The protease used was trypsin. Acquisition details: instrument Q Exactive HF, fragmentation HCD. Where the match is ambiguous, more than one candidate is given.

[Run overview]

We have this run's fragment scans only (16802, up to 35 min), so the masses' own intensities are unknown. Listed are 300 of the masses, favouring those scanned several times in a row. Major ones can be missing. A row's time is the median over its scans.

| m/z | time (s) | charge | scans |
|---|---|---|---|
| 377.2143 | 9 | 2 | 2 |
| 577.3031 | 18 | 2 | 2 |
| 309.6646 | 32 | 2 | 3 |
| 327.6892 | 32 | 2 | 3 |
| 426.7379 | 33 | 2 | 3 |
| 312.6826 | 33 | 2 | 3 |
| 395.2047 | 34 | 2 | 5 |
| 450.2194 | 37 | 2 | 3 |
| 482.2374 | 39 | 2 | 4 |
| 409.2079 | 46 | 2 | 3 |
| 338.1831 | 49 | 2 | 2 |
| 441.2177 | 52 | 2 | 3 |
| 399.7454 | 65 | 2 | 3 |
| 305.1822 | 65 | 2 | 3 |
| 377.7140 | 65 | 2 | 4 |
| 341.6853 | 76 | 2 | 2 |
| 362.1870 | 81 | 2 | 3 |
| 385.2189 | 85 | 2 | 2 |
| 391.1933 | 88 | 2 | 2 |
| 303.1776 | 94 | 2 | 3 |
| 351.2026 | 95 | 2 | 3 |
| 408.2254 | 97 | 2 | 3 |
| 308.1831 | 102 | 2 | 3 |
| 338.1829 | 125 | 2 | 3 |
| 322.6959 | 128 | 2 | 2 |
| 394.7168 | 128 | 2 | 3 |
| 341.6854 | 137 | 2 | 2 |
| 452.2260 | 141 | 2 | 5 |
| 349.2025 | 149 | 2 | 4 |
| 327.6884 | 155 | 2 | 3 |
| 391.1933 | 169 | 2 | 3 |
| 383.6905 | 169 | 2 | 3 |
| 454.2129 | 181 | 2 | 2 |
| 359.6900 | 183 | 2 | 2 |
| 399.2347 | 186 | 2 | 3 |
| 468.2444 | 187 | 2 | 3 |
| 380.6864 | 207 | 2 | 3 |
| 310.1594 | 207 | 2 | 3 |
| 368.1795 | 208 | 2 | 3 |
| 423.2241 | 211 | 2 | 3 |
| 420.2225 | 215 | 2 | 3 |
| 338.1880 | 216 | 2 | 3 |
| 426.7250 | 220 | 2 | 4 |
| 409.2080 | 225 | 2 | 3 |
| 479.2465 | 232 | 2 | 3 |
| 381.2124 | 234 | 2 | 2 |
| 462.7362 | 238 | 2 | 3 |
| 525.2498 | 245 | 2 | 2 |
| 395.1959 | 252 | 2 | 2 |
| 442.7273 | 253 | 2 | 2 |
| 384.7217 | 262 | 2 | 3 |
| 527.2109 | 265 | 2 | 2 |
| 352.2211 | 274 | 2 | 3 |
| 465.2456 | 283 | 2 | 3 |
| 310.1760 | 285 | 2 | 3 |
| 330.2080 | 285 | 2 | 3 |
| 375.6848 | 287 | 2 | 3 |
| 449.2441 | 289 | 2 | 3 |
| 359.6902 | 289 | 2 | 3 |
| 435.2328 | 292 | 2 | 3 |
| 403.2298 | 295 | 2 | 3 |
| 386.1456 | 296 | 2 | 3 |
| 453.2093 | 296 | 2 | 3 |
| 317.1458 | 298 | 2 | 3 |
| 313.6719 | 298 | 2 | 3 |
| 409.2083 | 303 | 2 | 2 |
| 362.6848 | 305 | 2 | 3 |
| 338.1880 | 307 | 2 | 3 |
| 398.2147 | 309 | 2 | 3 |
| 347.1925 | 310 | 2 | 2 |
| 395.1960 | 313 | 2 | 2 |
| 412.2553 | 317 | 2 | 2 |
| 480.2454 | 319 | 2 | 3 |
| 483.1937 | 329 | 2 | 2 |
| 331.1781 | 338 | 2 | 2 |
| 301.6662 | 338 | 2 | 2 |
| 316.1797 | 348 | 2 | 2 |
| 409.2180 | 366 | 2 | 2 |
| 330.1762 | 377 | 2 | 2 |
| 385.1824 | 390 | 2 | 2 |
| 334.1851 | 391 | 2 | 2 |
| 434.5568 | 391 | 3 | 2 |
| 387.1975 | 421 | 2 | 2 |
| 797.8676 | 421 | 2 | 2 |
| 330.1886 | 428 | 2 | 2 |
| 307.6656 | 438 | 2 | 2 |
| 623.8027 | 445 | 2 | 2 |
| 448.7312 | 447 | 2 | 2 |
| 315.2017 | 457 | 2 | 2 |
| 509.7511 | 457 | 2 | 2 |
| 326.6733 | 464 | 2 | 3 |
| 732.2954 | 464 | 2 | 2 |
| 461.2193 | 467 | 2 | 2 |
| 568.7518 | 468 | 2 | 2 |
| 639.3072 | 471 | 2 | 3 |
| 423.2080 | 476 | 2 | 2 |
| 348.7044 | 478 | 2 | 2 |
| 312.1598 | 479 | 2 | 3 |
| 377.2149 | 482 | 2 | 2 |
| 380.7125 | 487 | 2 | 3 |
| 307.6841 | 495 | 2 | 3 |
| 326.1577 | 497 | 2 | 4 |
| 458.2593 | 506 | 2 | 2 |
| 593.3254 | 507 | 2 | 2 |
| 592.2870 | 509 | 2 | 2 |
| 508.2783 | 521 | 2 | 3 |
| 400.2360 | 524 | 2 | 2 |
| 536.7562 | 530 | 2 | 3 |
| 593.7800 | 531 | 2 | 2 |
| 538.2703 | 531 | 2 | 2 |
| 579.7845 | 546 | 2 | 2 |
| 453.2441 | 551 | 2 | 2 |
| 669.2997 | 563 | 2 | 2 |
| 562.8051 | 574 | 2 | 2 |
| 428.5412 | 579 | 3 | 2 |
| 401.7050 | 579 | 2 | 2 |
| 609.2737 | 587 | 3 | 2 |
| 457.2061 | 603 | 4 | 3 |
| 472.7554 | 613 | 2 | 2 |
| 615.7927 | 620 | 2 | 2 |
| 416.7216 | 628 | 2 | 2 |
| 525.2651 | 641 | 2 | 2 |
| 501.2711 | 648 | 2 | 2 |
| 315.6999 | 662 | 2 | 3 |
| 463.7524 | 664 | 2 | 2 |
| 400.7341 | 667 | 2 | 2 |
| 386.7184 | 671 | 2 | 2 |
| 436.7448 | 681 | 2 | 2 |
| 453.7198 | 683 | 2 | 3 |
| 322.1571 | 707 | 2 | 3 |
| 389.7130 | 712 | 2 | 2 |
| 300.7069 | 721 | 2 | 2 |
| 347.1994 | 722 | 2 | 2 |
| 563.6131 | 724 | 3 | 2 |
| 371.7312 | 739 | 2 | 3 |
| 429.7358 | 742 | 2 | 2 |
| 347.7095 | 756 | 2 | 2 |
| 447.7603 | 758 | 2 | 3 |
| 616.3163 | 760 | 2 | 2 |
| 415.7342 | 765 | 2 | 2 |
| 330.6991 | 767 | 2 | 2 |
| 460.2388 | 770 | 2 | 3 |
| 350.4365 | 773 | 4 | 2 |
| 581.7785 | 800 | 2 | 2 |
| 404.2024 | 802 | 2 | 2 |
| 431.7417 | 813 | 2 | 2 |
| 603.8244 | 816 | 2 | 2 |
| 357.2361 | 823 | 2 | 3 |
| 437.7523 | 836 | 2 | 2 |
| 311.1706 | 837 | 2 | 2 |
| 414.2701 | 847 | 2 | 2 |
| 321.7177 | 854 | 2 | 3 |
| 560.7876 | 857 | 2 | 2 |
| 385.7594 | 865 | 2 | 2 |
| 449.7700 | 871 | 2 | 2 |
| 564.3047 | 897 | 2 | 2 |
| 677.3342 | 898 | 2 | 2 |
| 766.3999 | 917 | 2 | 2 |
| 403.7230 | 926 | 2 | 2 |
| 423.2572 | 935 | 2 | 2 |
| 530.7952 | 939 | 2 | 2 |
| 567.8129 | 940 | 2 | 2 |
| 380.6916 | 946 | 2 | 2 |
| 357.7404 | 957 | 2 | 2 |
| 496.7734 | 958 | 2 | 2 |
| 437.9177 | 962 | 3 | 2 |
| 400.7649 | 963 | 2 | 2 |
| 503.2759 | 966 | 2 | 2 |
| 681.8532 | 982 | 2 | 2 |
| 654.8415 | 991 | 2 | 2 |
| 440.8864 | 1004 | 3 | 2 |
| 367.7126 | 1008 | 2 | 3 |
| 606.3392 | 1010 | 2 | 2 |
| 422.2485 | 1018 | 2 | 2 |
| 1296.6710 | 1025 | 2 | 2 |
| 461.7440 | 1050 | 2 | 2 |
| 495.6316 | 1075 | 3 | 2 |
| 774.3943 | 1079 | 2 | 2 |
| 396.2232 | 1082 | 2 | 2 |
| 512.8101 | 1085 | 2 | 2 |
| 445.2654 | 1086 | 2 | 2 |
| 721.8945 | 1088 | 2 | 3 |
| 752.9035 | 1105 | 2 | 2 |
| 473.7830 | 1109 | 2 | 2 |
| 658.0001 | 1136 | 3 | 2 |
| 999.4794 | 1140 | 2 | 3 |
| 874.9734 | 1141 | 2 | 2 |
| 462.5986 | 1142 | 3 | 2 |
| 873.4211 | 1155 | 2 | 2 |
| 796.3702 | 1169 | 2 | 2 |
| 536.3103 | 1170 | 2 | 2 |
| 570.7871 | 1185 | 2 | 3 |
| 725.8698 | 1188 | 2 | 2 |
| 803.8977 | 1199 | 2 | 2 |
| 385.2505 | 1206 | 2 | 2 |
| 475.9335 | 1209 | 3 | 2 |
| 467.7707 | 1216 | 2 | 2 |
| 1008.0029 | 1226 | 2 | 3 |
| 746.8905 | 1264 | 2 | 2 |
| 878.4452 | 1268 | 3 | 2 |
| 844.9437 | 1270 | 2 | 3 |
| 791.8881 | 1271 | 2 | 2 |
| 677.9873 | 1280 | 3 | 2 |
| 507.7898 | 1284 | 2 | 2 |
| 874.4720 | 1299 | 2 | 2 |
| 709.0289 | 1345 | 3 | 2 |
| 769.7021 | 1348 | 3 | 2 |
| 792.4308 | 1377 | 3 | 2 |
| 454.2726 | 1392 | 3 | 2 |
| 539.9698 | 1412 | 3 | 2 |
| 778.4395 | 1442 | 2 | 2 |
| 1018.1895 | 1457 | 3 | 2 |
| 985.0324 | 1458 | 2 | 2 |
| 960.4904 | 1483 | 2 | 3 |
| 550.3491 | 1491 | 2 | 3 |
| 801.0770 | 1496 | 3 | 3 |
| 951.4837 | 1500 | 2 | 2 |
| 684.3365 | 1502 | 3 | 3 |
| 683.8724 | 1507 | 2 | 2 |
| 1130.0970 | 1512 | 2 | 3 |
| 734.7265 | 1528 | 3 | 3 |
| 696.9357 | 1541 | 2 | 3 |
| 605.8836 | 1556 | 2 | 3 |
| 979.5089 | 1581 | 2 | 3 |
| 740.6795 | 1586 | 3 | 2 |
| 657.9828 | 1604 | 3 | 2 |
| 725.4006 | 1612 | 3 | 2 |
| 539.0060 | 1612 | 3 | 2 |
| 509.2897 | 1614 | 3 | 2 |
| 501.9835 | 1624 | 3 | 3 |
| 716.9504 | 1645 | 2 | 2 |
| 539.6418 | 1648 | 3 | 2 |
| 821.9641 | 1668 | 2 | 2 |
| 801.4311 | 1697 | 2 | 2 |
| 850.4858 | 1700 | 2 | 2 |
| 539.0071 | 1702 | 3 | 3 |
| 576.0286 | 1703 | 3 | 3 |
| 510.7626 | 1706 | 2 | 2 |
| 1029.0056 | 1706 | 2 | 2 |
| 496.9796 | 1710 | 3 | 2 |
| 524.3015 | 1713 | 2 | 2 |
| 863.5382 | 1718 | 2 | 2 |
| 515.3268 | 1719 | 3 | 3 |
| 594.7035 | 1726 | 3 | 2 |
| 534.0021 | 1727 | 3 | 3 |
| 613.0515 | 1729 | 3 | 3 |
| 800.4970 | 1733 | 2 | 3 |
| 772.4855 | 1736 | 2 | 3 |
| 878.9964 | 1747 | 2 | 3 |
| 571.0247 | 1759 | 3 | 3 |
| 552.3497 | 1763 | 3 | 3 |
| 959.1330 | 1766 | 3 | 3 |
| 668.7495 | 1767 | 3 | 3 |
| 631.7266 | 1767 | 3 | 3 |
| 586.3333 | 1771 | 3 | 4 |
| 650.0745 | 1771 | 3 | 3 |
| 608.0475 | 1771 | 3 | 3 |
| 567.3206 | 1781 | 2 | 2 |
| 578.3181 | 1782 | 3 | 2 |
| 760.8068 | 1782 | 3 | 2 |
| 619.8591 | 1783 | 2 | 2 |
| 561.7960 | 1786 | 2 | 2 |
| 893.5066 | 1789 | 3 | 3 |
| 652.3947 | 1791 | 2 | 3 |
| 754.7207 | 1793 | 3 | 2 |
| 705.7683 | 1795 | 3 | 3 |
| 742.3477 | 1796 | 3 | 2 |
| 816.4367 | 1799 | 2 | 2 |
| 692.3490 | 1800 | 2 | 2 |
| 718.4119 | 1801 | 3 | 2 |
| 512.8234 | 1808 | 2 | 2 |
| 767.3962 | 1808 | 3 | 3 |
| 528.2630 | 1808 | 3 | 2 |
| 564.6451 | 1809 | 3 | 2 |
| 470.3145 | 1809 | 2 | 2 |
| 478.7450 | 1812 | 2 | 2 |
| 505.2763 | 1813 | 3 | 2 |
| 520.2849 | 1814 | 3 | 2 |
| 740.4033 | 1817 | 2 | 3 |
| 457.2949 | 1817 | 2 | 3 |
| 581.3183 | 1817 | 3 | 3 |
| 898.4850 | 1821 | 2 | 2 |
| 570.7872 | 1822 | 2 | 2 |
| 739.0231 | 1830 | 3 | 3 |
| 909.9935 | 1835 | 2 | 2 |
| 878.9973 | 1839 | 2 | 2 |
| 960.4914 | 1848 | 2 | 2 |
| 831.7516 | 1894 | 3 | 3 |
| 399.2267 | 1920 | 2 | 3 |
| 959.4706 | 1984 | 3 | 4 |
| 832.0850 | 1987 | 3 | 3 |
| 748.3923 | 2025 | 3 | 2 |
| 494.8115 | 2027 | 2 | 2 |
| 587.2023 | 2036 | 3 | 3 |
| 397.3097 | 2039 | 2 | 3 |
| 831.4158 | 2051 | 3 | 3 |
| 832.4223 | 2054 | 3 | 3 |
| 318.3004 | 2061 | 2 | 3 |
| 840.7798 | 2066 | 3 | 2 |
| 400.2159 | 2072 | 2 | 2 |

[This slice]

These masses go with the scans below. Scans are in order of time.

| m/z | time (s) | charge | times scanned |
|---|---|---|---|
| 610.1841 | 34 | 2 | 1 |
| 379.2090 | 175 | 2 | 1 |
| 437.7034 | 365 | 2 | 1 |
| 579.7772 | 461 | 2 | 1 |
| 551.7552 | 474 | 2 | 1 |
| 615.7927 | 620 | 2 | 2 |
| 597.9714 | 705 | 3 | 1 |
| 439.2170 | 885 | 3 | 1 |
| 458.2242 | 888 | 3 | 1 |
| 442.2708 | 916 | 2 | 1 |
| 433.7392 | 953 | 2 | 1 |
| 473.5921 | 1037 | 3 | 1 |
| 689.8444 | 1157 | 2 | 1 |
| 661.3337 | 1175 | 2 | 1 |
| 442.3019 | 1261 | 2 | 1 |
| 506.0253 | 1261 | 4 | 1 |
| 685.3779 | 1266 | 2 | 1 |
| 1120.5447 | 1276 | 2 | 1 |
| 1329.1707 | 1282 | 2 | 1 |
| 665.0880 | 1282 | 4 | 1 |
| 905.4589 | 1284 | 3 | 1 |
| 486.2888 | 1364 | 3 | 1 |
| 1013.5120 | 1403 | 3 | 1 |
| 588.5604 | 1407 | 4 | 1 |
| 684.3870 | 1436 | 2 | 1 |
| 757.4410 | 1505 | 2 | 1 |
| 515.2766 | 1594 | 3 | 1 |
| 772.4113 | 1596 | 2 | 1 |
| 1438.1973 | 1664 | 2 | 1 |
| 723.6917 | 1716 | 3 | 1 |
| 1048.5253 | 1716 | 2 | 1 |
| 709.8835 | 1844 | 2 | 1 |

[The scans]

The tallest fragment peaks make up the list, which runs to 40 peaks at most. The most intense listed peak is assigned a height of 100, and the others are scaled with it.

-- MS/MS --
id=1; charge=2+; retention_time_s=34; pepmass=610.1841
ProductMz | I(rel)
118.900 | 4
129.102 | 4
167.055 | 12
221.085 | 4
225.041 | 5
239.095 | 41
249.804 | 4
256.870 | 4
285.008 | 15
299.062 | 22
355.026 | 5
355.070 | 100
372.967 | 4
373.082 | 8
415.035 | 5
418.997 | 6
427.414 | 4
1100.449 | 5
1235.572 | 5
Candidate sequences: unassigned

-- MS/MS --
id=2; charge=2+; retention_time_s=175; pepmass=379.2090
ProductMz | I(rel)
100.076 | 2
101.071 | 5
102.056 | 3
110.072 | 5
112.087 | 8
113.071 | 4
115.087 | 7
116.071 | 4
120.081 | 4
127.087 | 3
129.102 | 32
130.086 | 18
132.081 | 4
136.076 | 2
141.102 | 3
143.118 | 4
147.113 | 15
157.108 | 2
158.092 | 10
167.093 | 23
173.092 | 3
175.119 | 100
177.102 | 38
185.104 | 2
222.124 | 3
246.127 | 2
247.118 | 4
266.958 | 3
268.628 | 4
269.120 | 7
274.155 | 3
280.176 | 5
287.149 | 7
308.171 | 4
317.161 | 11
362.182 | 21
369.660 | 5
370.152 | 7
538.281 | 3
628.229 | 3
Candidate sequences: no confident match

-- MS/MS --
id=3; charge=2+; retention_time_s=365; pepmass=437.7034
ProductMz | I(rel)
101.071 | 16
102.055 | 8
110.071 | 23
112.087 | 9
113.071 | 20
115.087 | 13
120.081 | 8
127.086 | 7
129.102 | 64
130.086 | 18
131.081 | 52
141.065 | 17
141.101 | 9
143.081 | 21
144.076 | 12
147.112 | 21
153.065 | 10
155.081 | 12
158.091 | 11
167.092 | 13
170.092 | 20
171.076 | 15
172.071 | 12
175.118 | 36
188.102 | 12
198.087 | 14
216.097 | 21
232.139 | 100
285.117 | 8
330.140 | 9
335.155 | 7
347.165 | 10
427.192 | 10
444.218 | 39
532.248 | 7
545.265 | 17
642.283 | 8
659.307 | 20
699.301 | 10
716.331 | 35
Candidate sequences:
  [Carbamidomethyl]-TGNTPDGR, probability 90%
Annotated peaks: 232.139 [y2+], 131.081 [a1+], 444.218 [y4+], 175.118 [y1+], 716.331 [y7+], 216.097 [b2+], 659.307 [y6+], 545.265 [y5+], 198.087 [b2-H2O+], 188.102 [a2+], 172.071 [internal-GN], 144.076 [internal-GN-CO], 158.091 [y1-NH3+], 347.165 [y3+], 427.192 [y4-NH3+], 699.301 [y7-NH3+], 112.087 [imm. R-NH3], 330.140 [b3+], 642.283 [y6-NH3+]

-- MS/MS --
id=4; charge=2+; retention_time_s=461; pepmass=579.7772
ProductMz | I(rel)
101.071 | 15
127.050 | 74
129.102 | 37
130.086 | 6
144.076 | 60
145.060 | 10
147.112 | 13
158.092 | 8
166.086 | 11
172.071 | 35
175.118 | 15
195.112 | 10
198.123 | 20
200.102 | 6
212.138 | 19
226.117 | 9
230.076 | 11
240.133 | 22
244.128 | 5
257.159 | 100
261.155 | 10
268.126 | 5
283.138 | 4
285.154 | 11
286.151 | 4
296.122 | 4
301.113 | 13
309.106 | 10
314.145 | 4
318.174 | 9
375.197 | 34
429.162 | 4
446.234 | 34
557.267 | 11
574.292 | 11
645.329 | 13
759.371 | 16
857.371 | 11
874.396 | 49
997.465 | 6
Candidate sequences:
  [Carbamidomethyl]-NIDNAQAGGNK, probability 85%
Annotated peaks: 257.159 [a2+], 144.076 [a1+], 874.396 [y9+], 129.102 [y1-H2O+], 172.071 [b1+], 375.197 [y4+], 446.234 [y5+], 759.371 [y8+], 101.071 [imm. Q], 147.112 [y1+], 301.113 [internal-DNA], 645.329 [y7+], 557.267 [y6-NH3+], 574.292 [y6+], 230.076 [internal-DN], 285.154 [b2+], 857.371 [y9-NH3+], 261.155 [y2+], 318.174 [y3+], 200.102 [internal-AQ], 130.086 [y1-NH3+], 268.126 [b2-NH3+], 244.128 [y2-NH3+], 314.145 [internal-NAQ]

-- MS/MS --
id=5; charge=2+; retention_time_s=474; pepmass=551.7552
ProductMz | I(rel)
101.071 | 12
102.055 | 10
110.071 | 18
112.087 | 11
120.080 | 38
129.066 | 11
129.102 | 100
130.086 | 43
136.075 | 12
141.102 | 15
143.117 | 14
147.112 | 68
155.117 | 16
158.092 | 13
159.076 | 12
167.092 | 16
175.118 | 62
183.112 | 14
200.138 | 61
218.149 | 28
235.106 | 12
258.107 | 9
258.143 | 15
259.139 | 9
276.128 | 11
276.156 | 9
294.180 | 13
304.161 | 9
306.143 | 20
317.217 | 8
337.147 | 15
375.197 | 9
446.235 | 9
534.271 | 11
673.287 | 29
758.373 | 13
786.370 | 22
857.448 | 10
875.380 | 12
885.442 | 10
Candidate sequences:
  NIDN[Deamidated]AQAGGNK, probability 25%
  NIDNAQ[Deamidated]AGGNK, probability 15%
  N[Deamidated]IDNAQAGGNK, probability 10%
Annotated peaks (best match): 129.102 [y1-H2O+], 147.112 [y1+], 200.138 [a2+], 130.086 [y1-NH3+], 101.071 [imm. Q], 875.380 [y9+], 446.235 [y5+], 375.197 [y4+]

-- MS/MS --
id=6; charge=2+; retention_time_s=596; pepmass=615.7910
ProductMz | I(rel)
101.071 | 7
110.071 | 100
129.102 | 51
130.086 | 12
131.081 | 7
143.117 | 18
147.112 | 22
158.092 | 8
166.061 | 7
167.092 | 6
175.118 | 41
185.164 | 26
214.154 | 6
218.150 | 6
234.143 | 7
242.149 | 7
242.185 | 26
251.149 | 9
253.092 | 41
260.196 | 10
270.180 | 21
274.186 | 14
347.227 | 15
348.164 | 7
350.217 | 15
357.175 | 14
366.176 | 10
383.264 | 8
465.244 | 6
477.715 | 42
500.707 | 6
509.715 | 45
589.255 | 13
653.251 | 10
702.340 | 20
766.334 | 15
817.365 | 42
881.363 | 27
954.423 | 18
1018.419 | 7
Candidate sequences:
  VIHDISEM[Oxidation]DR, probability 99%
Annotated peaks: 110.071 [imm. H], 509.715 [y8++], 817.365 [y7-CH4SO+], 477.715 [y8-CH4SO++], 175.118 [y1+], 881.363 [y7+], 185.164 [a2+], 702.340 [y6-CH4SO+], 954.423 [y8-CH4SO+], 350.217 [b3+], 766.334 [y6+], 589.255 [y5-CH4SO+], 653.251 [y5+], 366.176 [internal-IHD], 158.092 [y1-NH3+], 1018.419 [y8+], 465.244 [b4+], 500.707 [y8-H2O++]

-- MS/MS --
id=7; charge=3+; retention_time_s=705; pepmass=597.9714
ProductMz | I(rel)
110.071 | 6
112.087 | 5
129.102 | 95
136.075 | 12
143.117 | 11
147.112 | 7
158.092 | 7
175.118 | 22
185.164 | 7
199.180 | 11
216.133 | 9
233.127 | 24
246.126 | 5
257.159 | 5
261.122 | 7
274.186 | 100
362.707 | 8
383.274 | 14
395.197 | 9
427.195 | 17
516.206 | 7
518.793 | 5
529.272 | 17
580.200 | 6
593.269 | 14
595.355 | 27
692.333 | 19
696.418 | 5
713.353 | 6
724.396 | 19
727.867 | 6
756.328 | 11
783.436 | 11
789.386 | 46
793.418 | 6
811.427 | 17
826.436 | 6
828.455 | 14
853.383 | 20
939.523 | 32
Candidate sequences:
  IIRPDESKPYGM[Oxidation]DVR, probability 99%
Annotated peaks: 274.186 [y2+], 789.386 [y7-CH4SO+], 939.523 [b8+], 595.355 [b5+], 233.127 [internal-PY-CO], 175.118 [y1+], 853.383 [y7+], 724.396 [b6+], 692.333 [y6-CH4SO+], 427.195 [y7++], 811.427 [b7+], 529.272 [y5-CH4SO+], 383.274 [b3+], 593.269 [y5+], 136.075 [imm. Y], 783.436 [a7+], 756.328 [y6+], 199.180 [a2+], 395.197 [y7-CH4SO++], 216.133 [internal-SK], 158.092 [y1-NH3+], 261.122 [internal-PY], 793.418 [b7-H2O+], 112.087 [imm. R-NH3], 257.159 [y2-NH3+], 518.793 [b9++]

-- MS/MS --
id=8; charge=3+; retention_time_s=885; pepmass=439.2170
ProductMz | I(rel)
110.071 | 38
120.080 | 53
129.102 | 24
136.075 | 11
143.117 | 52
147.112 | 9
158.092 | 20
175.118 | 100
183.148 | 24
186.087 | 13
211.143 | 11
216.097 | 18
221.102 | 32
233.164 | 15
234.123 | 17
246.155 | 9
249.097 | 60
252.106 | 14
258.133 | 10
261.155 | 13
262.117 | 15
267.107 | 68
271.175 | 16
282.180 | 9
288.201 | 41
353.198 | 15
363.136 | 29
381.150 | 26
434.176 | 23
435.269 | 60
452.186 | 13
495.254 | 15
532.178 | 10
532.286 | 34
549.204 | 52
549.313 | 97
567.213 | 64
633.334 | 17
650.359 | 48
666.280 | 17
Candidate sequences:
  EHNADVTNFIR, probability 99%
Annotated peaks: 175.118 [y1+], 549.313 [y4+], 267.107 [b2+], 567.213 [b5+], 249.097 [b2-H2O+], 435.269 [y3+], 120.080 [imm. F], 549.204 [b5-H2O+], 650.359 [y5+], 288.201 [y2+], 110.071 [imm. H], 532.286 [y4-NH3+], 363.136 [b3-H2O+], 381.150 [b3+], 434.176 [b4-H2O+], 158.092 [y1-NH3+], 216.097 [internal-TN], 666.280 [b6+], 633.334 [y5-NH3+], 234.123 [internal-NF-CO], 271.175 [y2-NH3+], 262.117 [internal-NF], 252.106 [internal-HN], 186.087 [internal-NA], 452.186 [b4+]

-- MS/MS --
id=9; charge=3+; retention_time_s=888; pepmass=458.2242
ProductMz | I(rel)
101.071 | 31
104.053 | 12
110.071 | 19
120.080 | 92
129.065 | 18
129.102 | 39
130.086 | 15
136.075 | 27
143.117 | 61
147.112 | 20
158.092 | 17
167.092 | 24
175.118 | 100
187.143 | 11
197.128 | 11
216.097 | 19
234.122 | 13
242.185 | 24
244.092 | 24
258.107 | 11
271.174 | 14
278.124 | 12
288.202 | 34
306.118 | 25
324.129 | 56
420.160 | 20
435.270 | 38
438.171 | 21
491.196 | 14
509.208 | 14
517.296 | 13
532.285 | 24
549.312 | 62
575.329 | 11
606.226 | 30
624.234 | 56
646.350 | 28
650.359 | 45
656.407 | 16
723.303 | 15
Compared with scan 8, the neutral mass is about 57.02 Da heavier. Shared peaks include that scan's y1+, y2+, y3+, y4+ and y5+. Shifted by that mass: scan 8's b2+ to 324.129, b3+ to 438.171, b4+ to 509.208, b5+ to 624.234, b6+ to 723.303.
Candidate sequences:
  [Carbamidomethyl]-EHNADVTNFIR, probability 55%
  EH[Carbamidomethyl]NADVTNFIR, probability 15%
Annotated peaks (best match): 175.118 [y1+], 120.080 [imm. F], 549.312 [y4+], 624.234 [b5+], 324.129 [b2+], 650.359 [y5+], 435.270 [y3+], 288.202 [y2+], 606.226 [b5-H2O+], 306.118 [b2-H2O+], 532.285 [y4-NH3+], 438.171 [b3+], 420.160 [b3-H2O+], 110.071 [imm. H], 216.097 [internal-TN], 158.092 [y1-NH3+], 723.303 [b6+], 271.174 [y2-NH3+], 509.208 [b4+], 491.196 [b4-H2O+]

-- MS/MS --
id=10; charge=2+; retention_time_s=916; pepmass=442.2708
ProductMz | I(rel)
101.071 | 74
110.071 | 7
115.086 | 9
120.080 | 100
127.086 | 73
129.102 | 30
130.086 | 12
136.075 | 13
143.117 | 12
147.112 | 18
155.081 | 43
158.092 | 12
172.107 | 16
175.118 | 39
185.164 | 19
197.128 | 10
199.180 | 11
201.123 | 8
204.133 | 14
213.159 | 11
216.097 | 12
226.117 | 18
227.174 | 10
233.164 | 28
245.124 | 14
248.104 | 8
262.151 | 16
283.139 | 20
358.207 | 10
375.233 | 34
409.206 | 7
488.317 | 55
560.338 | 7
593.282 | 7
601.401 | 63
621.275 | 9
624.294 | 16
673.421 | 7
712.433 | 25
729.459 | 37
Candidate sequences:
  GPQLILSR, probability 95%
Annotated peaks: 101.071 [imm. Q], 127.086 [a2+], 601.401 [y5+], 488.317 [y4+], 155.081 [b2+], 175.118 [y1+], 729.459 [y6+], 375.233 [y3+], 712.433 [y6-NH3+], 283.139 [b3+], 226.117 [internal-PQ], 262.151 [y2+], 245.124 [y2-NH3+], 158.092 [y1-NH3+], 199.180 [internal-LI-CO], 227.174 [internal-LI], 358.207 [y3-NH3+], 201.123 [internal-LS]

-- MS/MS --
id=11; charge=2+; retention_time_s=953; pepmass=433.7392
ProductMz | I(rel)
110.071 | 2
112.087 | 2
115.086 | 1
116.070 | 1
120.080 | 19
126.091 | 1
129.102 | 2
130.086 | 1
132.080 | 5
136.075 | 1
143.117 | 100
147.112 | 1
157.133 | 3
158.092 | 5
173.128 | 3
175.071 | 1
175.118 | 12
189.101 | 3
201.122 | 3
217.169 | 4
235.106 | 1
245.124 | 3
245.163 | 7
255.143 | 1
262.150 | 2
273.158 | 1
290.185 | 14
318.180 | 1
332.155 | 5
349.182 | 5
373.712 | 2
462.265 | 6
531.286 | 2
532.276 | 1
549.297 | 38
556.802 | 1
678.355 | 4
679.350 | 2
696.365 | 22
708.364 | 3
Candidate sequences:
  [Carbamidomethyl]-LFSLSSR, probability 85%
Annotated peaks: 143.117 [a1+], 549.297 [y5+], 696.365 [y6+], 120.080 [imm. F], 290.185 [a2+], 175.118 [y1+], 462.265 [y4+], 158.092 [y1-NH3+], 332.155 [y3-NH3+], 349.182 [y3+], 678.355 [y6-H2O+], 245.124 [y2-NH3+], 173.128 [internal-SL-CO], 201.122 [internal-SL], 262.150 [y2+], 531.286 [y5-H2O+], 112.087 [imm. R-NH3], 532.276 [y5-NH3+], 235.106 [internal-FS], 175.071 [internal-SS], 318.180 [b2+]

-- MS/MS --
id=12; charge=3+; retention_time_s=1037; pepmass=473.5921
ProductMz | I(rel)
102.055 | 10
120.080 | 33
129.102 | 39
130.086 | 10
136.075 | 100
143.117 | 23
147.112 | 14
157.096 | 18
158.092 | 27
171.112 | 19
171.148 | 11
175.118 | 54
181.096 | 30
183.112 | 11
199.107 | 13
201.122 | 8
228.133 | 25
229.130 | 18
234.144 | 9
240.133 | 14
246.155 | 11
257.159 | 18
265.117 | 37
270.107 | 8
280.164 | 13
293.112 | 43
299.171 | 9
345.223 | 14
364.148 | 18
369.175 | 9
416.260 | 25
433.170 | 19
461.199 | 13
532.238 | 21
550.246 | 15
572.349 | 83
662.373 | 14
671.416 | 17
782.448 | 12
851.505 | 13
Candidate sequences:
  YEASVPTVVGAVAR, probability 99%
Annotated peaks: 136.075 [imm. Y], 572.349 [y6+], 175.118 [y1+], 293.112 [b2+], 129.102 [internal-VG-CO], 265.117 [a2+], 181.096 [internal-PT-H2O], 158.092 [y1-NH3+], 416.260 [y4+], 228.133 [internal-VGA], 143.117 [internal-AV-CO], 532.238 [b5-H2O+], 433.170 [b4-H2O+], 171.112 [internal-AV], 229.130 [y2-NH3+], 364.148 [b3+], 157.096 [internal-VG], 671.416 [y7+], 550.246 [b5+], 345.223 [y3+], 851.505 [y9-H2O+], 199.107 [internal-PT], 246.155 [y2+], 183.112 [internal-TV-H2O], 102.055 [imm. E], 299.171 [internal-GAVA], 201.122 [internal-TV]

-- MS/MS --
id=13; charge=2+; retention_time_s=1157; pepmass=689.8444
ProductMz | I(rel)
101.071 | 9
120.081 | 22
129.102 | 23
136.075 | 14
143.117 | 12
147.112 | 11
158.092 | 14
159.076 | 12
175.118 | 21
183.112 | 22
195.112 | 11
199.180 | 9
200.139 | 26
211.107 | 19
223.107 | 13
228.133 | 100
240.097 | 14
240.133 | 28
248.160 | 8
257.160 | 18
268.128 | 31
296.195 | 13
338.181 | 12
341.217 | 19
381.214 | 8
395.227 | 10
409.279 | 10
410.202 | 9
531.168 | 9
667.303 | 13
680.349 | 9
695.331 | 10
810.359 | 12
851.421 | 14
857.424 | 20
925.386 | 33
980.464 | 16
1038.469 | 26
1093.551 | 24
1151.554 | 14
Candidate sequences:
  INLLDDNE[Carbamidomethyl]FTK, probability 70%
Annotated peaks: 228.133 [b2+], 925.386 [y7+], 1038.469 [y8+], 200.139 [a2+], 129.102 [y1-H2O+], 120.081 [imm. F], 211.107 [b2-NH3+], 341.217 [b3+], 1151.554 [y9+], 810.359 [y6+], 147.112 [y1+], 695.331 [y5+], 395.227 [y3+], 531.168 [internal-DDNE[Carbamidomethyl]], 248.160 [y2+]

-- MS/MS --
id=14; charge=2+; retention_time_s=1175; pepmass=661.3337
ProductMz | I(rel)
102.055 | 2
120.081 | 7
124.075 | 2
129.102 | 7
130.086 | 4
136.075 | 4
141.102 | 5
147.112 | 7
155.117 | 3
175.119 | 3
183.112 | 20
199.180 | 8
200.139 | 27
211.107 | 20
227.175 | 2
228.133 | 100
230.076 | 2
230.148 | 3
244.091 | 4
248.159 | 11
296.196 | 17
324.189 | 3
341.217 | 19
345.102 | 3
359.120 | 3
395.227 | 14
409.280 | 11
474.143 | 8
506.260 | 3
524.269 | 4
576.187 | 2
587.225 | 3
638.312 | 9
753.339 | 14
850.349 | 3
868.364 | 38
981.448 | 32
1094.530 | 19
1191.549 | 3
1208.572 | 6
Candidate sequences:
  INLLDDNEFTK, probability 99%
Annotated peaks: 228.133 [b2+], 868.364 [y7+], 981.448 [y8+], 200.139 [a2+], 211.107 [b2-NH3+], 1094.530 [y9+], 341.217 [b3+], 753.339 [y6+], 395.227 [y3+], 248.159 [y2+], 638.312 [y5+], 199.180 [internal-LL-CO], 474.143 [internal-DDNE], 120.081 [imm. F], 129.102 [y1-H2O+], 147.112 [y1+], 1208.572 [y10+], 130.086 [y1-NH3+], 244.091 [internal-NE], 524.269 [y4+], 324.189 [b3-NH3+], 359.120 [internal-DNE], 230.148 [y2-H2O+], 345.102 [internal-DDN], 1191.549 [y10-NH3+], 850.349 [y7-H2O+], 506.260 [y4-H2O+], 227.175 [internal-LL], 230.076 [internal-DN], 102.055 [imm. E]

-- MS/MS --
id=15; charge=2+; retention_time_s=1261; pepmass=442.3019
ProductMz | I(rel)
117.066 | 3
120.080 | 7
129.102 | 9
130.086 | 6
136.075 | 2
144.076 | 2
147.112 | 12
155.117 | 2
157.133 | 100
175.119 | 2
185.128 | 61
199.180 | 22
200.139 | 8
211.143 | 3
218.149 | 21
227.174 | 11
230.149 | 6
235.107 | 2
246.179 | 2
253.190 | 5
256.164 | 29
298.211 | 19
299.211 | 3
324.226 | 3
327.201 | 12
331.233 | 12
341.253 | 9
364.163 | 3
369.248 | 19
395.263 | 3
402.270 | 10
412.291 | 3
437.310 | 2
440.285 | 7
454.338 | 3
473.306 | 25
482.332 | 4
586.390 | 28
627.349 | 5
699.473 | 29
Candidate sequences:
  ALLLAALAK, probability 99%
Annotated peaks: 157.133 [a2+], 185.128 [b2+], 256.164 [internal-LAA], 699.473 [y7+], 586.390 [y6+], 473.306 [y5+], 199.180 [internal-LL-CO], 218.149 [y2+], 298.211 [b3+], 369.248 [internal-LLAA], 327.201 [internal-AALA], 331.233 [y3+], 147.112 [y1+], 227.174 [internal-LL], 402.270 [y4+], 129.102 [y1-H2O+], 200.139 [y2-H2O+], 130.086 [y1-NH3+], 482.332 [b5+], 454.338 [a5+]

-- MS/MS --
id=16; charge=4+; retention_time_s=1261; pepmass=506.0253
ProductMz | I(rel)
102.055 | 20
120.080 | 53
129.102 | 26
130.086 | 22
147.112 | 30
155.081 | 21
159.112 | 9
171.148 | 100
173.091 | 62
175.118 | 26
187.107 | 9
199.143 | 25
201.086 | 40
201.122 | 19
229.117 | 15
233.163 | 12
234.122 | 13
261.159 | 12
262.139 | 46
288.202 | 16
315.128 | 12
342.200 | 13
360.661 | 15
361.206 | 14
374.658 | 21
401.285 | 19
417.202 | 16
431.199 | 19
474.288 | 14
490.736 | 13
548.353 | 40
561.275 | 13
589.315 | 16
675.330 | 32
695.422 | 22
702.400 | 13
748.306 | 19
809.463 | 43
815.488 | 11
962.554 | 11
Candidate sequences:
  VVSGGTHNH[Carbamidomethyl]LFLLDLVDK, probability 30%
  VVSGGTH[Carbamidomethyl]NHLFLLDLVDK, probability 30%
  [Carbamidomethyl]-VVSGGTHNHLFLLDLVDK, probability 10%
Annotated peaks (best match): 171.148 [a2+], 120.080 [imm. F], 262.139 [y2+], 147.112 [y1+], 129.102 [y1-H2O+], 199.143 [b2+], 130.086 [y1-NH3+], 589.315 [y5+], 474.288 [y4+], 361.206 [y3+], 342.200 [internal-LLD], 702.400 [y6+], 815.488 [y7+], 962.554 [y8+]

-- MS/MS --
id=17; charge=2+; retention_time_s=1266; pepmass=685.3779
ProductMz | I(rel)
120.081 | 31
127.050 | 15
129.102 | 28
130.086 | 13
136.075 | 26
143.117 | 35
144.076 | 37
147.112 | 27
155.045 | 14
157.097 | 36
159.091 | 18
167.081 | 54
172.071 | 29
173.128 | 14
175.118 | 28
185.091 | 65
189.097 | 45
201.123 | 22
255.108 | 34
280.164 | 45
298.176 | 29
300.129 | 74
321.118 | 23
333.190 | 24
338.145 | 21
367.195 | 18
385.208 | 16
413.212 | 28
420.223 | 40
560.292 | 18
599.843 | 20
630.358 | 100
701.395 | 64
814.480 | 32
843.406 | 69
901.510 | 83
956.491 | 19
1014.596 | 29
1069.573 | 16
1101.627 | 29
Candidate sequences:
  GNPSLSIAPLSWK, probability 65%
  GNPSISIAPLSWK, probability 30%
Annotated peaks (best match): 630.358 [y5+], 901.510 [y8+], 185.091 [internal-PS], 701.395 [y6+], 167.081 [internal-PS-H2O], 280.164 [internal-PSL-H2O], 420.223 [y3+], 144.076 [a2+], 157.097 [internal-PS-CO], 814.480 [y7+], 1014.596 [y9+], 298.176 [internal-PSL], 1101.627 [y10+], 172.071 [b2+], 129.102 [y1-H2O+], 147.112 [y1+], 333.190 [y2+], 201.123 [internal-SL], 338.145 [b4-H2O+], 599.843 [y11++], 159.091 [imm. W], 385.208 [internal-PSLS], 155.045 [b2-NH3+], 173.128 [internal-SL-CO], 130.086 [y1-NH3+]

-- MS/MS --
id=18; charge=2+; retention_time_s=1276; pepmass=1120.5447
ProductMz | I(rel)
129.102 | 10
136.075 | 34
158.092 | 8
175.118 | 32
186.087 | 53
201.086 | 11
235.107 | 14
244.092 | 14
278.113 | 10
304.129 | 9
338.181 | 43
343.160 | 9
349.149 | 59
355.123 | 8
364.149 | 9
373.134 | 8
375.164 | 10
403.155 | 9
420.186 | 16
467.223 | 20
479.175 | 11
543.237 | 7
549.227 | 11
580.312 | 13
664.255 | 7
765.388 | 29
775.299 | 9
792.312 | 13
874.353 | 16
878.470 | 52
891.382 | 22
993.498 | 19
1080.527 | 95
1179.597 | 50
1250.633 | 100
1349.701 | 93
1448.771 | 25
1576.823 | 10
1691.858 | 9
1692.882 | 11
Candidate sequences:
  ANYAEDQVVAVSDLGQIEYR, probability 99%
Annotated peaks: 1250.633 [y11+], 1080.527 [y9+], 1349.701 [y12+], 349.149 [b3+], 186.087 [b2+], 878.470 [y7+], 1179.597 [y10+], 338.181 [y2+], 136.075 [imm. Y], 175.118 [y1+], 765.388 [y6+], 1448.771 [y13+], 891.382 [b8+], 467.223 [y3+], 993.498 [y8+], 874.353 [b8-NH3+], 420.186 [b4+], 235.107 [internal-YA], 244.092 [internal-DQ], 580.312 [y4+], 792.312 [b7+], 549.227 [b5+], 479.175 [internal-YAED], 201.086 [internal-AE], 278.113 [internal-NY], 1576.823 [y14+], 343.160 [internal-DQV], 1691.858 [y15+], 403.155 [b4-NH3+], 364.149 [internal-YAE], 355.123 [internal-EDQ-H2O], 373.134 [internal-EDQ], 158.092 [a2+], 664.255 [b6+]

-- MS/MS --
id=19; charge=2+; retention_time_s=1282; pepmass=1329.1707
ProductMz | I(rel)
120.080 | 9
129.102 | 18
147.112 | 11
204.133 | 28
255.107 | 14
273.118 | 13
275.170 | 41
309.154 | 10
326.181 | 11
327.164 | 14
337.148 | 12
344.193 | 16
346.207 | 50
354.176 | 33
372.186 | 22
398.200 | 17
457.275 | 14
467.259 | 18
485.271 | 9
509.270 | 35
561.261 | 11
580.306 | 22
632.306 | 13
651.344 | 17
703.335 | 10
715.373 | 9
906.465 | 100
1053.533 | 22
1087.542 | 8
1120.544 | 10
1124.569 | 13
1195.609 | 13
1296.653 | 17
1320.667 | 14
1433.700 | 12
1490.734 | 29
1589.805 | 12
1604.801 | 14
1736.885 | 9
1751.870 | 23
Candidate sequences:
  GAGSVIFTSTFVGHTAAFPGTAAYAAGK, probability 99%
Annotated peaks: 906.465 [y10+], 346.207 [y4+], 275.170 [y3+], 509.270 [y5+], 354.176 [b5-H2O+], 1490.734 [y16+], 204.133 [y2+], 1751.870 [b18+], 1053.533 [y11+], 372.186 [b5+], 580.306 [y6+], 129.102 [y1-H2O+], 467.259 [b6-H2O+], 398.200 [internal-PGTAA], 1296.653 [y14+], 651.344 [y7+], 344.193 [a5+], 327.164 [internal-PGTA], 255.107 [b4-H2O+], 457.275 [a6+], 1604.801 [b17+], 1124.569 [y12+], 1195.609 [y13+], 273.118 [b4+], 1433.700 [y15+], 1589.805 [y17+], 561.261 [internal-PGTAAY], 147.112 [y1+], 485.271 [b6+], 715.373 [b8-H2O+], 120.080 [imm. F]

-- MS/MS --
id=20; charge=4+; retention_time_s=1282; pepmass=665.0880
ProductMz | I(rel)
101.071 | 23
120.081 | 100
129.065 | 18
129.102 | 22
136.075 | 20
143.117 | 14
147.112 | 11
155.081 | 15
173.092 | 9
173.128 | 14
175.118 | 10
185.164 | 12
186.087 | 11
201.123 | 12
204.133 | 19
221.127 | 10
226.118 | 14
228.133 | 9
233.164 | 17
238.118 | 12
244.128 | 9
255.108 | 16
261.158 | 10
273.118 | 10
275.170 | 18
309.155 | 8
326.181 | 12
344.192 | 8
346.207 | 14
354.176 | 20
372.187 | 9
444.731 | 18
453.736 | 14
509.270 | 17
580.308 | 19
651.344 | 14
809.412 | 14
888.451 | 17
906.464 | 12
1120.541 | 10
The same neutral mass as scan 19, in a different charge state and at about the same time. The peaks in common include that scan's y1+, y2+, y3+, y4+, y5+, y6+, y7+ and y10+.
Candidate sequences:
  GAGSVIFTSTFVGHTAAFPGTAAYAAGK, probability 90%
Annotated peaks: 120.081 [imm. F], 101.071 [a2+], 129.102 [y1-H2O+], 136.075 [imm. Y], 354.176 [b5-H2O+], 204.133 [y2+], 580.308 [y6+], 129.065 [b2+], 275.170 [y3+], 444.731 [y10-H2O++], 233.164 [internal-IF-CO], 509.270 [y5+], 888.451 [y10-H2O+], 255.108 [b4-H2O+], 155.081 [internal-PG], 453.736 [y10++], 346.207 [y4+], 226.118 [internal-GSV-H2O], 809.412 [y9+], 651.344 [y7+], 906.464 [y10+], 147.112 [y1+], 186.087 [b3+], 273.118 [b4+], 261.158 [internal-IF], 372.187 [b5+], 173.092 [internal-TA], 244.128 [internal-GSV], 344.192 [a5+]

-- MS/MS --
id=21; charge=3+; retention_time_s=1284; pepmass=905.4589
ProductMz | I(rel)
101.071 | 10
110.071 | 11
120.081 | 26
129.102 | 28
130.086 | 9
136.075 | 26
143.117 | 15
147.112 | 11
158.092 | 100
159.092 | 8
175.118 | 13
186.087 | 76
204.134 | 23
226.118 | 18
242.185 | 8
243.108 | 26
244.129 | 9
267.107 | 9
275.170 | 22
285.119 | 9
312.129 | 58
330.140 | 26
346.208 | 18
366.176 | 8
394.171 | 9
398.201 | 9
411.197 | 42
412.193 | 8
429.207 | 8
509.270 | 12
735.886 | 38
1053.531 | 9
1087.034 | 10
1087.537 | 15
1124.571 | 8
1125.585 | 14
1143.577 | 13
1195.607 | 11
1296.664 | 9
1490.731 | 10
Against scan 19, this peptide measures about 57.03 Da heavier. The peaks in common include that scan's y3+, y4+, y5+, y11+, y12+, y13+, y14+ and y16+. Shifted by that mass: that scan's b4+ to 330.140, b5+ to 429.207.
Candidate sequences:
  [Carbamidomethyl]-GAGSVIFTSTFVGHTAAFPGTAAYAAGK, probability 75%
Annotated peaks: 158.092 [a2+], 186.087 [b2+], 312.129 [b4-H2O+], 411.197 [b5-H2O+], 129.102 [y1-H2O+], 243.108 [b3+], 120.081 [imm. F], 330.140 [b4+], 136.075 [imm. Y], 204.134 [y2+], 275.170 [y3+], 226.118 [internal-GSV-H2O], 346.208 [y4+], 1087.537 [y22++ isotope], 1143.577 [y23++], 509.270 [y5+], 147.112 [y1+], 1195.607 [y13+], 110.071 [imm. H], 1087.034 [y22++], 1490.731 [y16+], 244.129 [internal-GSV], 1053.531 [y11+], 130.086 [y1-NH3+], 1296.664 [y14+], 398.201 [internal-PGTAA], 1124.571 [y12+], 429.207 [b5+]

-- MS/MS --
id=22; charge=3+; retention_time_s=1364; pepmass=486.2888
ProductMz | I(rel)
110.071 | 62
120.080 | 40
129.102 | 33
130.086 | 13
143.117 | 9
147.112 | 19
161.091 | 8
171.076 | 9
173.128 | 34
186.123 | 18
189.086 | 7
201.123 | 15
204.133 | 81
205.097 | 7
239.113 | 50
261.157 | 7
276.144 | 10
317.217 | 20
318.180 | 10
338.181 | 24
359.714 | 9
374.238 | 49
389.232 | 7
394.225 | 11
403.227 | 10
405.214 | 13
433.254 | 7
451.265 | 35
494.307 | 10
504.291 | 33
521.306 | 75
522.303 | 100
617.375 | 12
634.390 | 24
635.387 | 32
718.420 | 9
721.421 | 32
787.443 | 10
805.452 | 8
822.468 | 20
Candidate sequences:
  HTVIALTSIFGIGK, probability 99%
Annotated peaks: 522.303 [b5+], 204.133 [y2+], 521.306 [y5+], 110.071 [imm. H], 239.113 [b2+], 374.238 [y4+], 120.080 [imm. F], 451.265 [b4+], 173.128 [internal-TV-CO], 129.102 [y1-H2O+], 504.291 [b5-H2O+], 721.421 [y7+], 635.387 [b6+], 634.390 [y6+], 338.181 [b3+], 822.468 [y8+], 317.217 [y3+], 147.112 [y1+], 186.123 [y2-H2O+], 201.123 [internal-TV], 405.214 [internal-SIFG], 130.086 [y1-NH3+], 617.375 [b6-H2O+], 403.227 [b8-H2O++], 318.180 [internal-IFG], 494.307 [a5+], 359.714 [b7-H2O++], 171.076 [internal-TS-H2O], 718.420 [b7-H2O+], 805.452 [b8-H2O+], 161.091 [internal-TS-CO], 189.086 [internal-TS], 205.097 [internal-FG], 433.254 [b4-H2O+], 261.157 [y5++]

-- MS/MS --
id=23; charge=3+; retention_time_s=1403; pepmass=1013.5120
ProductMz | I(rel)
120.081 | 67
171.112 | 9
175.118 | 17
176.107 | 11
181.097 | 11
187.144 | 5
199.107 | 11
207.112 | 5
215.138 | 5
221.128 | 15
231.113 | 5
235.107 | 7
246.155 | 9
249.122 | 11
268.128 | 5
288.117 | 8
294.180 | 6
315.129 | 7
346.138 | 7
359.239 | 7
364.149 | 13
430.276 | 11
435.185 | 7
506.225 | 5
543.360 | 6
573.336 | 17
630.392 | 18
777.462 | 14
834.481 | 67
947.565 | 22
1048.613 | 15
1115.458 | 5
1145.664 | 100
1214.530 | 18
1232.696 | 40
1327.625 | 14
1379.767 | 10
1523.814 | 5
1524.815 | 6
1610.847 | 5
Candidate sequences:
  FTDAAGQTHEGVITSGSFSPTLGFSIALAR, probability 99%
Annotated peaks: 1145.664 [y11+], 834.481 [y8+], 120.081 [imm. F], 1232.696 [y12+], 947.565 [y9+], 1214.530 [b12+], 630.392 [y6+], 573.336 [y11++], 175.118 [y1+], 1048.613 [y10+], 221.128 [a2+], 777.462 [y7+], 1327.625 [b13+], 364.149 [b3+], 199.107 [internal-PT], 181.097 [internal-PT-H2O], 249.122 [b2+], 430.276 [y4+], 1379.767 [y13+], 171.112 [internal-LG], 246.155 [y2+], 288.117 [internal-TDA], 235.107 [internal-SF], 435.185 [b4+], 346.138 [b3-H2O+], 359.239 [y3+], 315.129 [internal-DAAG], 543.360 [y5+], 1524.815 [y15+ isotope], 1523.814 [y15+], 207.112 [internal-SF-CO], 506.225 [b5+], 231.113 [b2-H2O+], 1610.847 [y16+], 187.144 [internal-IT-CO], 215.138 [internal-IT]

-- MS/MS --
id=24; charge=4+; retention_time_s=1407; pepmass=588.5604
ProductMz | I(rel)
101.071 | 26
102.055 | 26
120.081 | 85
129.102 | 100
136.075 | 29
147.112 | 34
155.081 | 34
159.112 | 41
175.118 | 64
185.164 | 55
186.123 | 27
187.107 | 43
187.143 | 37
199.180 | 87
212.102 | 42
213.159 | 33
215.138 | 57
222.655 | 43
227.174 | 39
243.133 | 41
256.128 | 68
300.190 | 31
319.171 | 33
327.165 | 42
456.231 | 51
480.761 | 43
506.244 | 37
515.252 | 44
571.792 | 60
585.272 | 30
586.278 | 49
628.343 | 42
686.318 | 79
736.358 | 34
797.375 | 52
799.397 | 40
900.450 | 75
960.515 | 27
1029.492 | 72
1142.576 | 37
Candidate sequences:
  VKQDDPNLSVIIETLTEHGSR, probability 99%
Annotated peaks: 199.180 [internal-II-CO], 686.318 [y6+], 900.450 [y8+], 1029.492 [y9+], 175.118 [y1+], 571.792 [y10++], 215.138 [internal-TL], 185.164 [internal-VI-CO], 797.375 [b7+], 456.231 [y4+], 586.278 [b5+], 515.252 [y9++], 187.107 [internal-SV], 212.102 [internal-PN], 243.133 [internal-IE], 159.112 [internal-SV-CO], 799.397 [y7+], 227.174 [internal-II], 1142.576 [y10+], 506.244 [y9-H2O++], 187.143 [internal-TL-CO], 319.171 [y3+], 213.159 [internal-VI], 300.190 [internal-LSV], 585.272 [y5+], 101.071 [imm. Q], 102.055 [imm. E]

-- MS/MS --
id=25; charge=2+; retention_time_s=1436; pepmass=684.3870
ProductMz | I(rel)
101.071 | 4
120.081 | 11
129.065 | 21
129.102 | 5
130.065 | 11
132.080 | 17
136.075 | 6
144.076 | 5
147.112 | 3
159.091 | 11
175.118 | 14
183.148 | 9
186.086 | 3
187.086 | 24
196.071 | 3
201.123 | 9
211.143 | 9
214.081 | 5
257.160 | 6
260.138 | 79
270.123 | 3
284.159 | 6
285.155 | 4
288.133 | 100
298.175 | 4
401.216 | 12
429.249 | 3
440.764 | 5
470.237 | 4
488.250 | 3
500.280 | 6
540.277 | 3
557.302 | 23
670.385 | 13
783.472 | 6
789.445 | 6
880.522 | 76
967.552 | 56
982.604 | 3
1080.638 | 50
Candidate sequences:
  TWLSPILGPVER, probability 99%
Annotated peaks: 288.133 [b2+], 260.138 [a2+], 880.522 [y8+], 967.552 [y9+], 1080.638 [y10+], 557.302 [y5+], 175.118 [y1+], 670.385 [y6+], 401.216 [b3+], 159.091 [imm. W], 201.123 [internal-LS], 211.143 [internal-PI], 183.148 [internal-PI-CO], 783.472 [y7+], 500.280 [y4+], 440.764 [y8++], 298.175 [internal-LSP], 470.237 [b4-H2O+], 540.277 [y5-NH3+], 488.250 [b4+], 270.123 [b2-H2O+]

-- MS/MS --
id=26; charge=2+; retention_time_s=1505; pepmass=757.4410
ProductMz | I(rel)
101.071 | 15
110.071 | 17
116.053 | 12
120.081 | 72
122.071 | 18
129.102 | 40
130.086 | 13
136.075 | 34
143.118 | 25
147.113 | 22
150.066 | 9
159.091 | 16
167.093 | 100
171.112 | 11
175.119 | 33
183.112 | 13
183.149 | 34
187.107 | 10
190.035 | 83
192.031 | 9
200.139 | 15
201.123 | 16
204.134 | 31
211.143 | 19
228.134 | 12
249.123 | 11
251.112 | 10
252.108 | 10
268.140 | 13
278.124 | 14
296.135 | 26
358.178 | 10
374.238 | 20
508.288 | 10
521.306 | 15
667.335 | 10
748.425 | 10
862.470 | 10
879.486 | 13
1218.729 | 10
Candidate sequences:
  H[Carbamidomethyl]TVIALTSIFGIGK, probability 30%
  [Carbamidomethyl]-HTVIALTSIFGIGK, probability 5%
Annotated peaks (best match): 167.093 [a1+], 120.081 [imm. F], 129.102 [y1-H2O+], 204.134 [y2+], 296.135 [b2+], 143.118 [internal-GI-CO], 147.113 [y1+], 374.238 [y4+], 110.071 [imm. H], 201.123 [internal-TV], 521.306 [y5+], 278.124 [b2-H2O+], 183.112 [internal-TV-H2O], 130.086 [y1-NH3+], 268.140 [a2+], 228.134 [internal-GIG], 171.112 [internal-GI], 862.470 [b8-H2O+], 748.425 [parent-H2O++], 187.107 [y2-NH3+], 508.288 [b4+], 1218.729 [y12+]

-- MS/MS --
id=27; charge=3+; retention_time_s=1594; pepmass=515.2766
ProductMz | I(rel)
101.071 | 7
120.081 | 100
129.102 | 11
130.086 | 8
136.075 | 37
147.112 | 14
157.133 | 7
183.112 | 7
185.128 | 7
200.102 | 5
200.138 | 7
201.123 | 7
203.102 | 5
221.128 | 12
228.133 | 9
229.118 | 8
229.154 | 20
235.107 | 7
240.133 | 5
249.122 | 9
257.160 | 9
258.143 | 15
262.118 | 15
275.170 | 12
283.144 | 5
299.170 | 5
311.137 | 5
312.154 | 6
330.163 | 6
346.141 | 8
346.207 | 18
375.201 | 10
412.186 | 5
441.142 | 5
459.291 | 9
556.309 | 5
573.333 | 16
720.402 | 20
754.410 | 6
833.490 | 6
Candidate sequences:
  LDTFYALFNLAQK, probability 99%
Annotated peaks: 120.081 [imm. F], 136.075 [imm. Y], 720.402 [y6+], 346.207 [y3+], 573.333 [y5+], 258.143 [y2-NH3+], 262.118 [internal-FN], 147.112 [y1+], 221.128 [internal-TF-CO], 275.170 [y2+], 129.102 [y1-H2O+], 375.201 [internal-LFN], 459.291 [y4+], 249.122 [internal-TF], 228.133 [internal-NL], 257.160 [y2-H2O+], 130.086 [y1-NH3+], 229.118 [b2+], 200.138 [internal-NL-CO], 201.123 [a2+], 157.133 [internal-AL-CO], 235.107 [internal-YA], 185.128 [internal-AL], 101.071 [imm. Q], 312.154 [b3-H2O+], 833.490 [y7+], 330.163 [b3+], 299.170 [internal-NLA], 311.137 [internal-FY], 283.144 [internal-FY-CO], 200.102 [internal-AQ], 412.186 [internal-TFY], 556.309 [y5-NH3+]

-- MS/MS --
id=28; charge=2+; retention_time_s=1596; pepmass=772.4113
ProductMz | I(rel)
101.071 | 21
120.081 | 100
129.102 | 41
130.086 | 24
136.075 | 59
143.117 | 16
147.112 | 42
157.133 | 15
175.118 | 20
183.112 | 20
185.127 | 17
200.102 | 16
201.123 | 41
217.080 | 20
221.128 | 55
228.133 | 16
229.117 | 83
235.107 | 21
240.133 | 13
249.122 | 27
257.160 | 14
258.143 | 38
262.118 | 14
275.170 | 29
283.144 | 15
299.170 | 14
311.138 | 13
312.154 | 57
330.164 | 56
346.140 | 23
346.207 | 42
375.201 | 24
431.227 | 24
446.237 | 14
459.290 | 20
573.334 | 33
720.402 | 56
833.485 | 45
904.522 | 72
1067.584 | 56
Same neutral mass as scan 27, in a different charge state and at about the same time. The peaks in common include that scan's b3+, y1+, y2+, y3+, y4+, y5+, y6+ and y7+.
Candidate sequences:
  LDTFYALFNLAQK, probability 99%
Annotated peaks: 120.081 [imm. F], 229.117 [b2+], 904.522 [y8+], 136.075 [imm. Y], 312.154 [b3-H2O+], 1067.584 [y9+], 720.402 [y6+], 330.164 [b3+], 221.128 [internal-TF-CO], 833.485 [y7+], 346.207 [y3+], 147.112 [y1+], 201.123 [a2+], 129.102 [y1-H2O+], 258.143 [y2-NH3+], 573.334 [y5+], 275.170 [y2+], 249.122 [internal-TF], 375.201 [internal-LFN], 130.086 [y1-NH3+], 235.107 [internal-YA], 101.071 [imm. Q], 459.290 [y4+], 217.080 [internal-DT], 185.127 [internal-AL], 200.102 [internal-AQ], 228.133 [internal-NL], 283.144 [internal-FY-CO], 157.133 [internal-AL-CO], 299.170 [internal-NLA], 262.118 [internal-FN], 446.237 [internal-ALFN], 257.160 [y2-H2O+], 311.138 [internal-FY]

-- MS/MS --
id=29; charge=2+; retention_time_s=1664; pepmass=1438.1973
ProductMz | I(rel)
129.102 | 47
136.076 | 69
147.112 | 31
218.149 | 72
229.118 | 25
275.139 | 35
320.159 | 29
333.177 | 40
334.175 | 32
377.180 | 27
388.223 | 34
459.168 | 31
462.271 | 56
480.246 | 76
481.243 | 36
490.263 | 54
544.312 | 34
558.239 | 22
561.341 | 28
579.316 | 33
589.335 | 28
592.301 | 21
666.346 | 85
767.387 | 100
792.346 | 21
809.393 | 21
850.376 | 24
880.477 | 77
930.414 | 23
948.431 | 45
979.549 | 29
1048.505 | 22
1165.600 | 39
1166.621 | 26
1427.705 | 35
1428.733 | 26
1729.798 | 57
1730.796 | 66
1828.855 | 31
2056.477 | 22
Candidate sequences:
  GVLGYVEDDVVSTDFNGEVLTSVFDAK, probability 99%
Annotated peaks: 767.387 [y7+], 666.346 [y6+], 880.477 [y8+], 480.246 [y4+], 218.149 [y2+], 136.076 [imm. Y], 462.271 [a5+], 490.263 [b5+], 129.102 [a2+], 948.431 [b9+], 333.177 [y3+], 1165.600 [y11+], 579.316 [y5+], 334.175 [internal-LGY], 147.112 [y1+], 979.549 [y9+], 320.159 [internal-GYV], 561.341 [a6+], 589.335 [b6+], 229.118 [internal-VE], 930.414 [b9-H2O+]

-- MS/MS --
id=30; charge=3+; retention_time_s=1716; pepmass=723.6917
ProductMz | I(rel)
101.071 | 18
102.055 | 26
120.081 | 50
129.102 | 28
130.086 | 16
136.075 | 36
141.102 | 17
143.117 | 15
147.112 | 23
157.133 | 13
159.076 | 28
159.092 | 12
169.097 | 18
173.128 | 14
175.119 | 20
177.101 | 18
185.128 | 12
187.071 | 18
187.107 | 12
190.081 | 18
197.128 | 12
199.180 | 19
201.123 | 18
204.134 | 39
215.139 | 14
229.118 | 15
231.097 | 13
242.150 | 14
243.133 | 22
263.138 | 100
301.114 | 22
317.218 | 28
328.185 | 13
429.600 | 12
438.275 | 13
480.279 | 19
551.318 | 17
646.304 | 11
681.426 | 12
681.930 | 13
Candidate sequences: none found

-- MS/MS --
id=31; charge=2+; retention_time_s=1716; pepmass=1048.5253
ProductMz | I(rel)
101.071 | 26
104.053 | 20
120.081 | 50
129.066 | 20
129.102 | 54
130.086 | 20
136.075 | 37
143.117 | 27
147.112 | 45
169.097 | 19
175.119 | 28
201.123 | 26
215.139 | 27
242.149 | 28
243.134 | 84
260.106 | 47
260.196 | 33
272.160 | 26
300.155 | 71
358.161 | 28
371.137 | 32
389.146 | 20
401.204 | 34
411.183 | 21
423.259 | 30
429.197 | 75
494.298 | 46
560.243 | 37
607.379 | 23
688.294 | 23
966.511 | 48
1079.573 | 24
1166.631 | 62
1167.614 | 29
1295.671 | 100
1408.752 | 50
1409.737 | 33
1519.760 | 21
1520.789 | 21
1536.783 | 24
Candidate sequences:
  ADLEMQIESLTEELAYLK, probability 99%
Annotated peaks: 1295.671 [y11+], 243.134 [internal-LE], 429.197 [b4+], 300.155 [b3+], 1166.631 [y10+], 129.102 [y1-H2O+], 1408.752 [y12+], 966.511 [y8+], 260.106 [internal-MQ], 494.298 [y4+], 147.112 [y1+], 136.075 [imm. Y], 401.204 [a4+], 260.196 [y2+], 371.137 [internal-EMQ-H2O], 423.259 [y3+], 242.149 [internal-QI], 358.161 [internal-DLE], 215.139 [internal-LT], 272.160 [a3+], 101.071 [imm. Q], 201.123 [internal-SL], 607.379 [y5+], 688.294 [b6+], 411.183 [b4-H2O+], 104.053 [imm. M], 130.086 [y1-NH3+], 389.146 [internal-EMQ]

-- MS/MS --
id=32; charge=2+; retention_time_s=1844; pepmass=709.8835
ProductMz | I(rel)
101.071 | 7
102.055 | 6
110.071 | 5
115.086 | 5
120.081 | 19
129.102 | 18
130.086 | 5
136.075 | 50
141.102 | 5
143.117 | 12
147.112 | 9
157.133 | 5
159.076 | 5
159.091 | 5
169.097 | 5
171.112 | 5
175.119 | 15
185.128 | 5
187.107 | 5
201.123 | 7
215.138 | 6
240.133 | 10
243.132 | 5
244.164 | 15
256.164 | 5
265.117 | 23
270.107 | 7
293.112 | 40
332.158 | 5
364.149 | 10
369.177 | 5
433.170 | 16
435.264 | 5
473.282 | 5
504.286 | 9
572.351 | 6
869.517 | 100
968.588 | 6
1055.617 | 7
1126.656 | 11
Same neutral mass as scan 12, at another charge, but 13 min later. The peaks in common include that scan's b2+, b3+, y1+ and y6+.
Candidate sequences:
  YEASVPTVVGAVAR, probability 99%
Annotated peaks: 869.517 [y9+], 136.075 [imm. Y], 293.112 [b2+], 265.117 [a2+], 433.170 [b4-H2O+], 175.119 [y1+], 143.117 [internal-AV-CO], 1126.656 [y12+], 364.149 [b3+], 1055.617 [y11+], 201.123 [internal-TV], 968.588 [y10+], 102.055 [imm. E], 572.351 [y6+], 159.076 [internal-AS], 473.282 [y5+], 169.097 [internal-SV-H2O], 256.164 [internal-VVG], 435.264 [y9++], 171.112 [internal-AV], 187.107 [internal-SV]

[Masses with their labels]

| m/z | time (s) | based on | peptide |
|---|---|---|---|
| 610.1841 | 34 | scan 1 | unknown |
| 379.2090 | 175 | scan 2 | unknown |
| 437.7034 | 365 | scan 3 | [Carbamidomethyl]-TGNTPDGR |
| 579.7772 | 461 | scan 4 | [Carbamidomethyl]-NIDNAQAGGNK |
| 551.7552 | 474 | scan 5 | NIDN[Deamidated]AQAGGNK (only a guess) |
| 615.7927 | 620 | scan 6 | VIHDISEM[Oxidation]DR |
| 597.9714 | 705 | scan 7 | IIRPDESKPYGM[Oxidation]DVR |
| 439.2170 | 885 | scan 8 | EHNADVTNFIR |
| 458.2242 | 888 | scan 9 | [Carbamidomethyl]-EHNADVTNFIR (uncertain) |
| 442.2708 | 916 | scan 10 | GPQLILSR |
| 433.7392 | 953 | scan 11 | [Carbamidomethyl]-LFSLSSR |
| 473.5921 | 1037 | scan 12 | YEASVPTVVGAVAR |
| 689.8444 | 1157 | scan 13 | INLLDDNE[Carbamidomethyl]FTK (uncertain) |
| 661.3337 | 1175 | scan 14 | INLLDDNEFTK |
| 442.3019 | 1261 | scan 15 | ALLLAALAK |
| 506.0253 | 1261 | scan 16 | VVSGGTHNH[Carbamidomethyl]LFLLDLVDK (only a guess) |
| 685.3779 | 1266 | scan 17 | GNPSLSIAPLSWK (I or L uncertain) |
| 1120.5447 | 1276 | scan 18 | ANYAEDQVVAVSDLGQIEYR |
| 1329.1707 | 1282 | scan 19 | GAGSVIFTSTFVGHTAAFPGTAAYAAGK |
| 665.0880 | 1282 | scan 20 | GAGSVIFTSTFVGHTAAFPGTAAYAAGK |
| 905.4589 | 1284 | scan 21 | [Carbamidomethyl]-GAGSVIFTSTFVGHTAAFPGTAAYAAGK (uncertain) |
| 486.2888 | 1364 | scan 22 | HTVIALTSIFGIGK |
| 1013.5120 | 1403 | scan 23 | FTDAAGQTHEGVITSGSFSPTLGFSIALAR |
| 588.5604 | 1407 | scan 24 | VKQDDPNLSVIIETLTEHGSR |
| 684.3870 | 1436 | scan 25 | TWLSPILGPVER |
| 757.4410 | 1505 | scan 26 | H[Carbamidomethyl]TVIALTSIFGIGK (only a guess) |
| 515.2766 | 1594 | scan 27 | LDTFYALFNLAQK |
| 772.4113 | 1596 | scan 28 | LDTFYALFNLAQK |
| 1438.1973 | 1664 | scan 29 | GVLGYVEDDVVSTDFNGEVLTSVFDAK |
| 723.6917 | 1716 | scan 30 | unknown |
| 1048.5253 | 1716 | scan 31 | ADLEMQIESLTEELAYLK |
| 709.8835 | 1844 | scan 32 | YEASVPTVVGAVAR |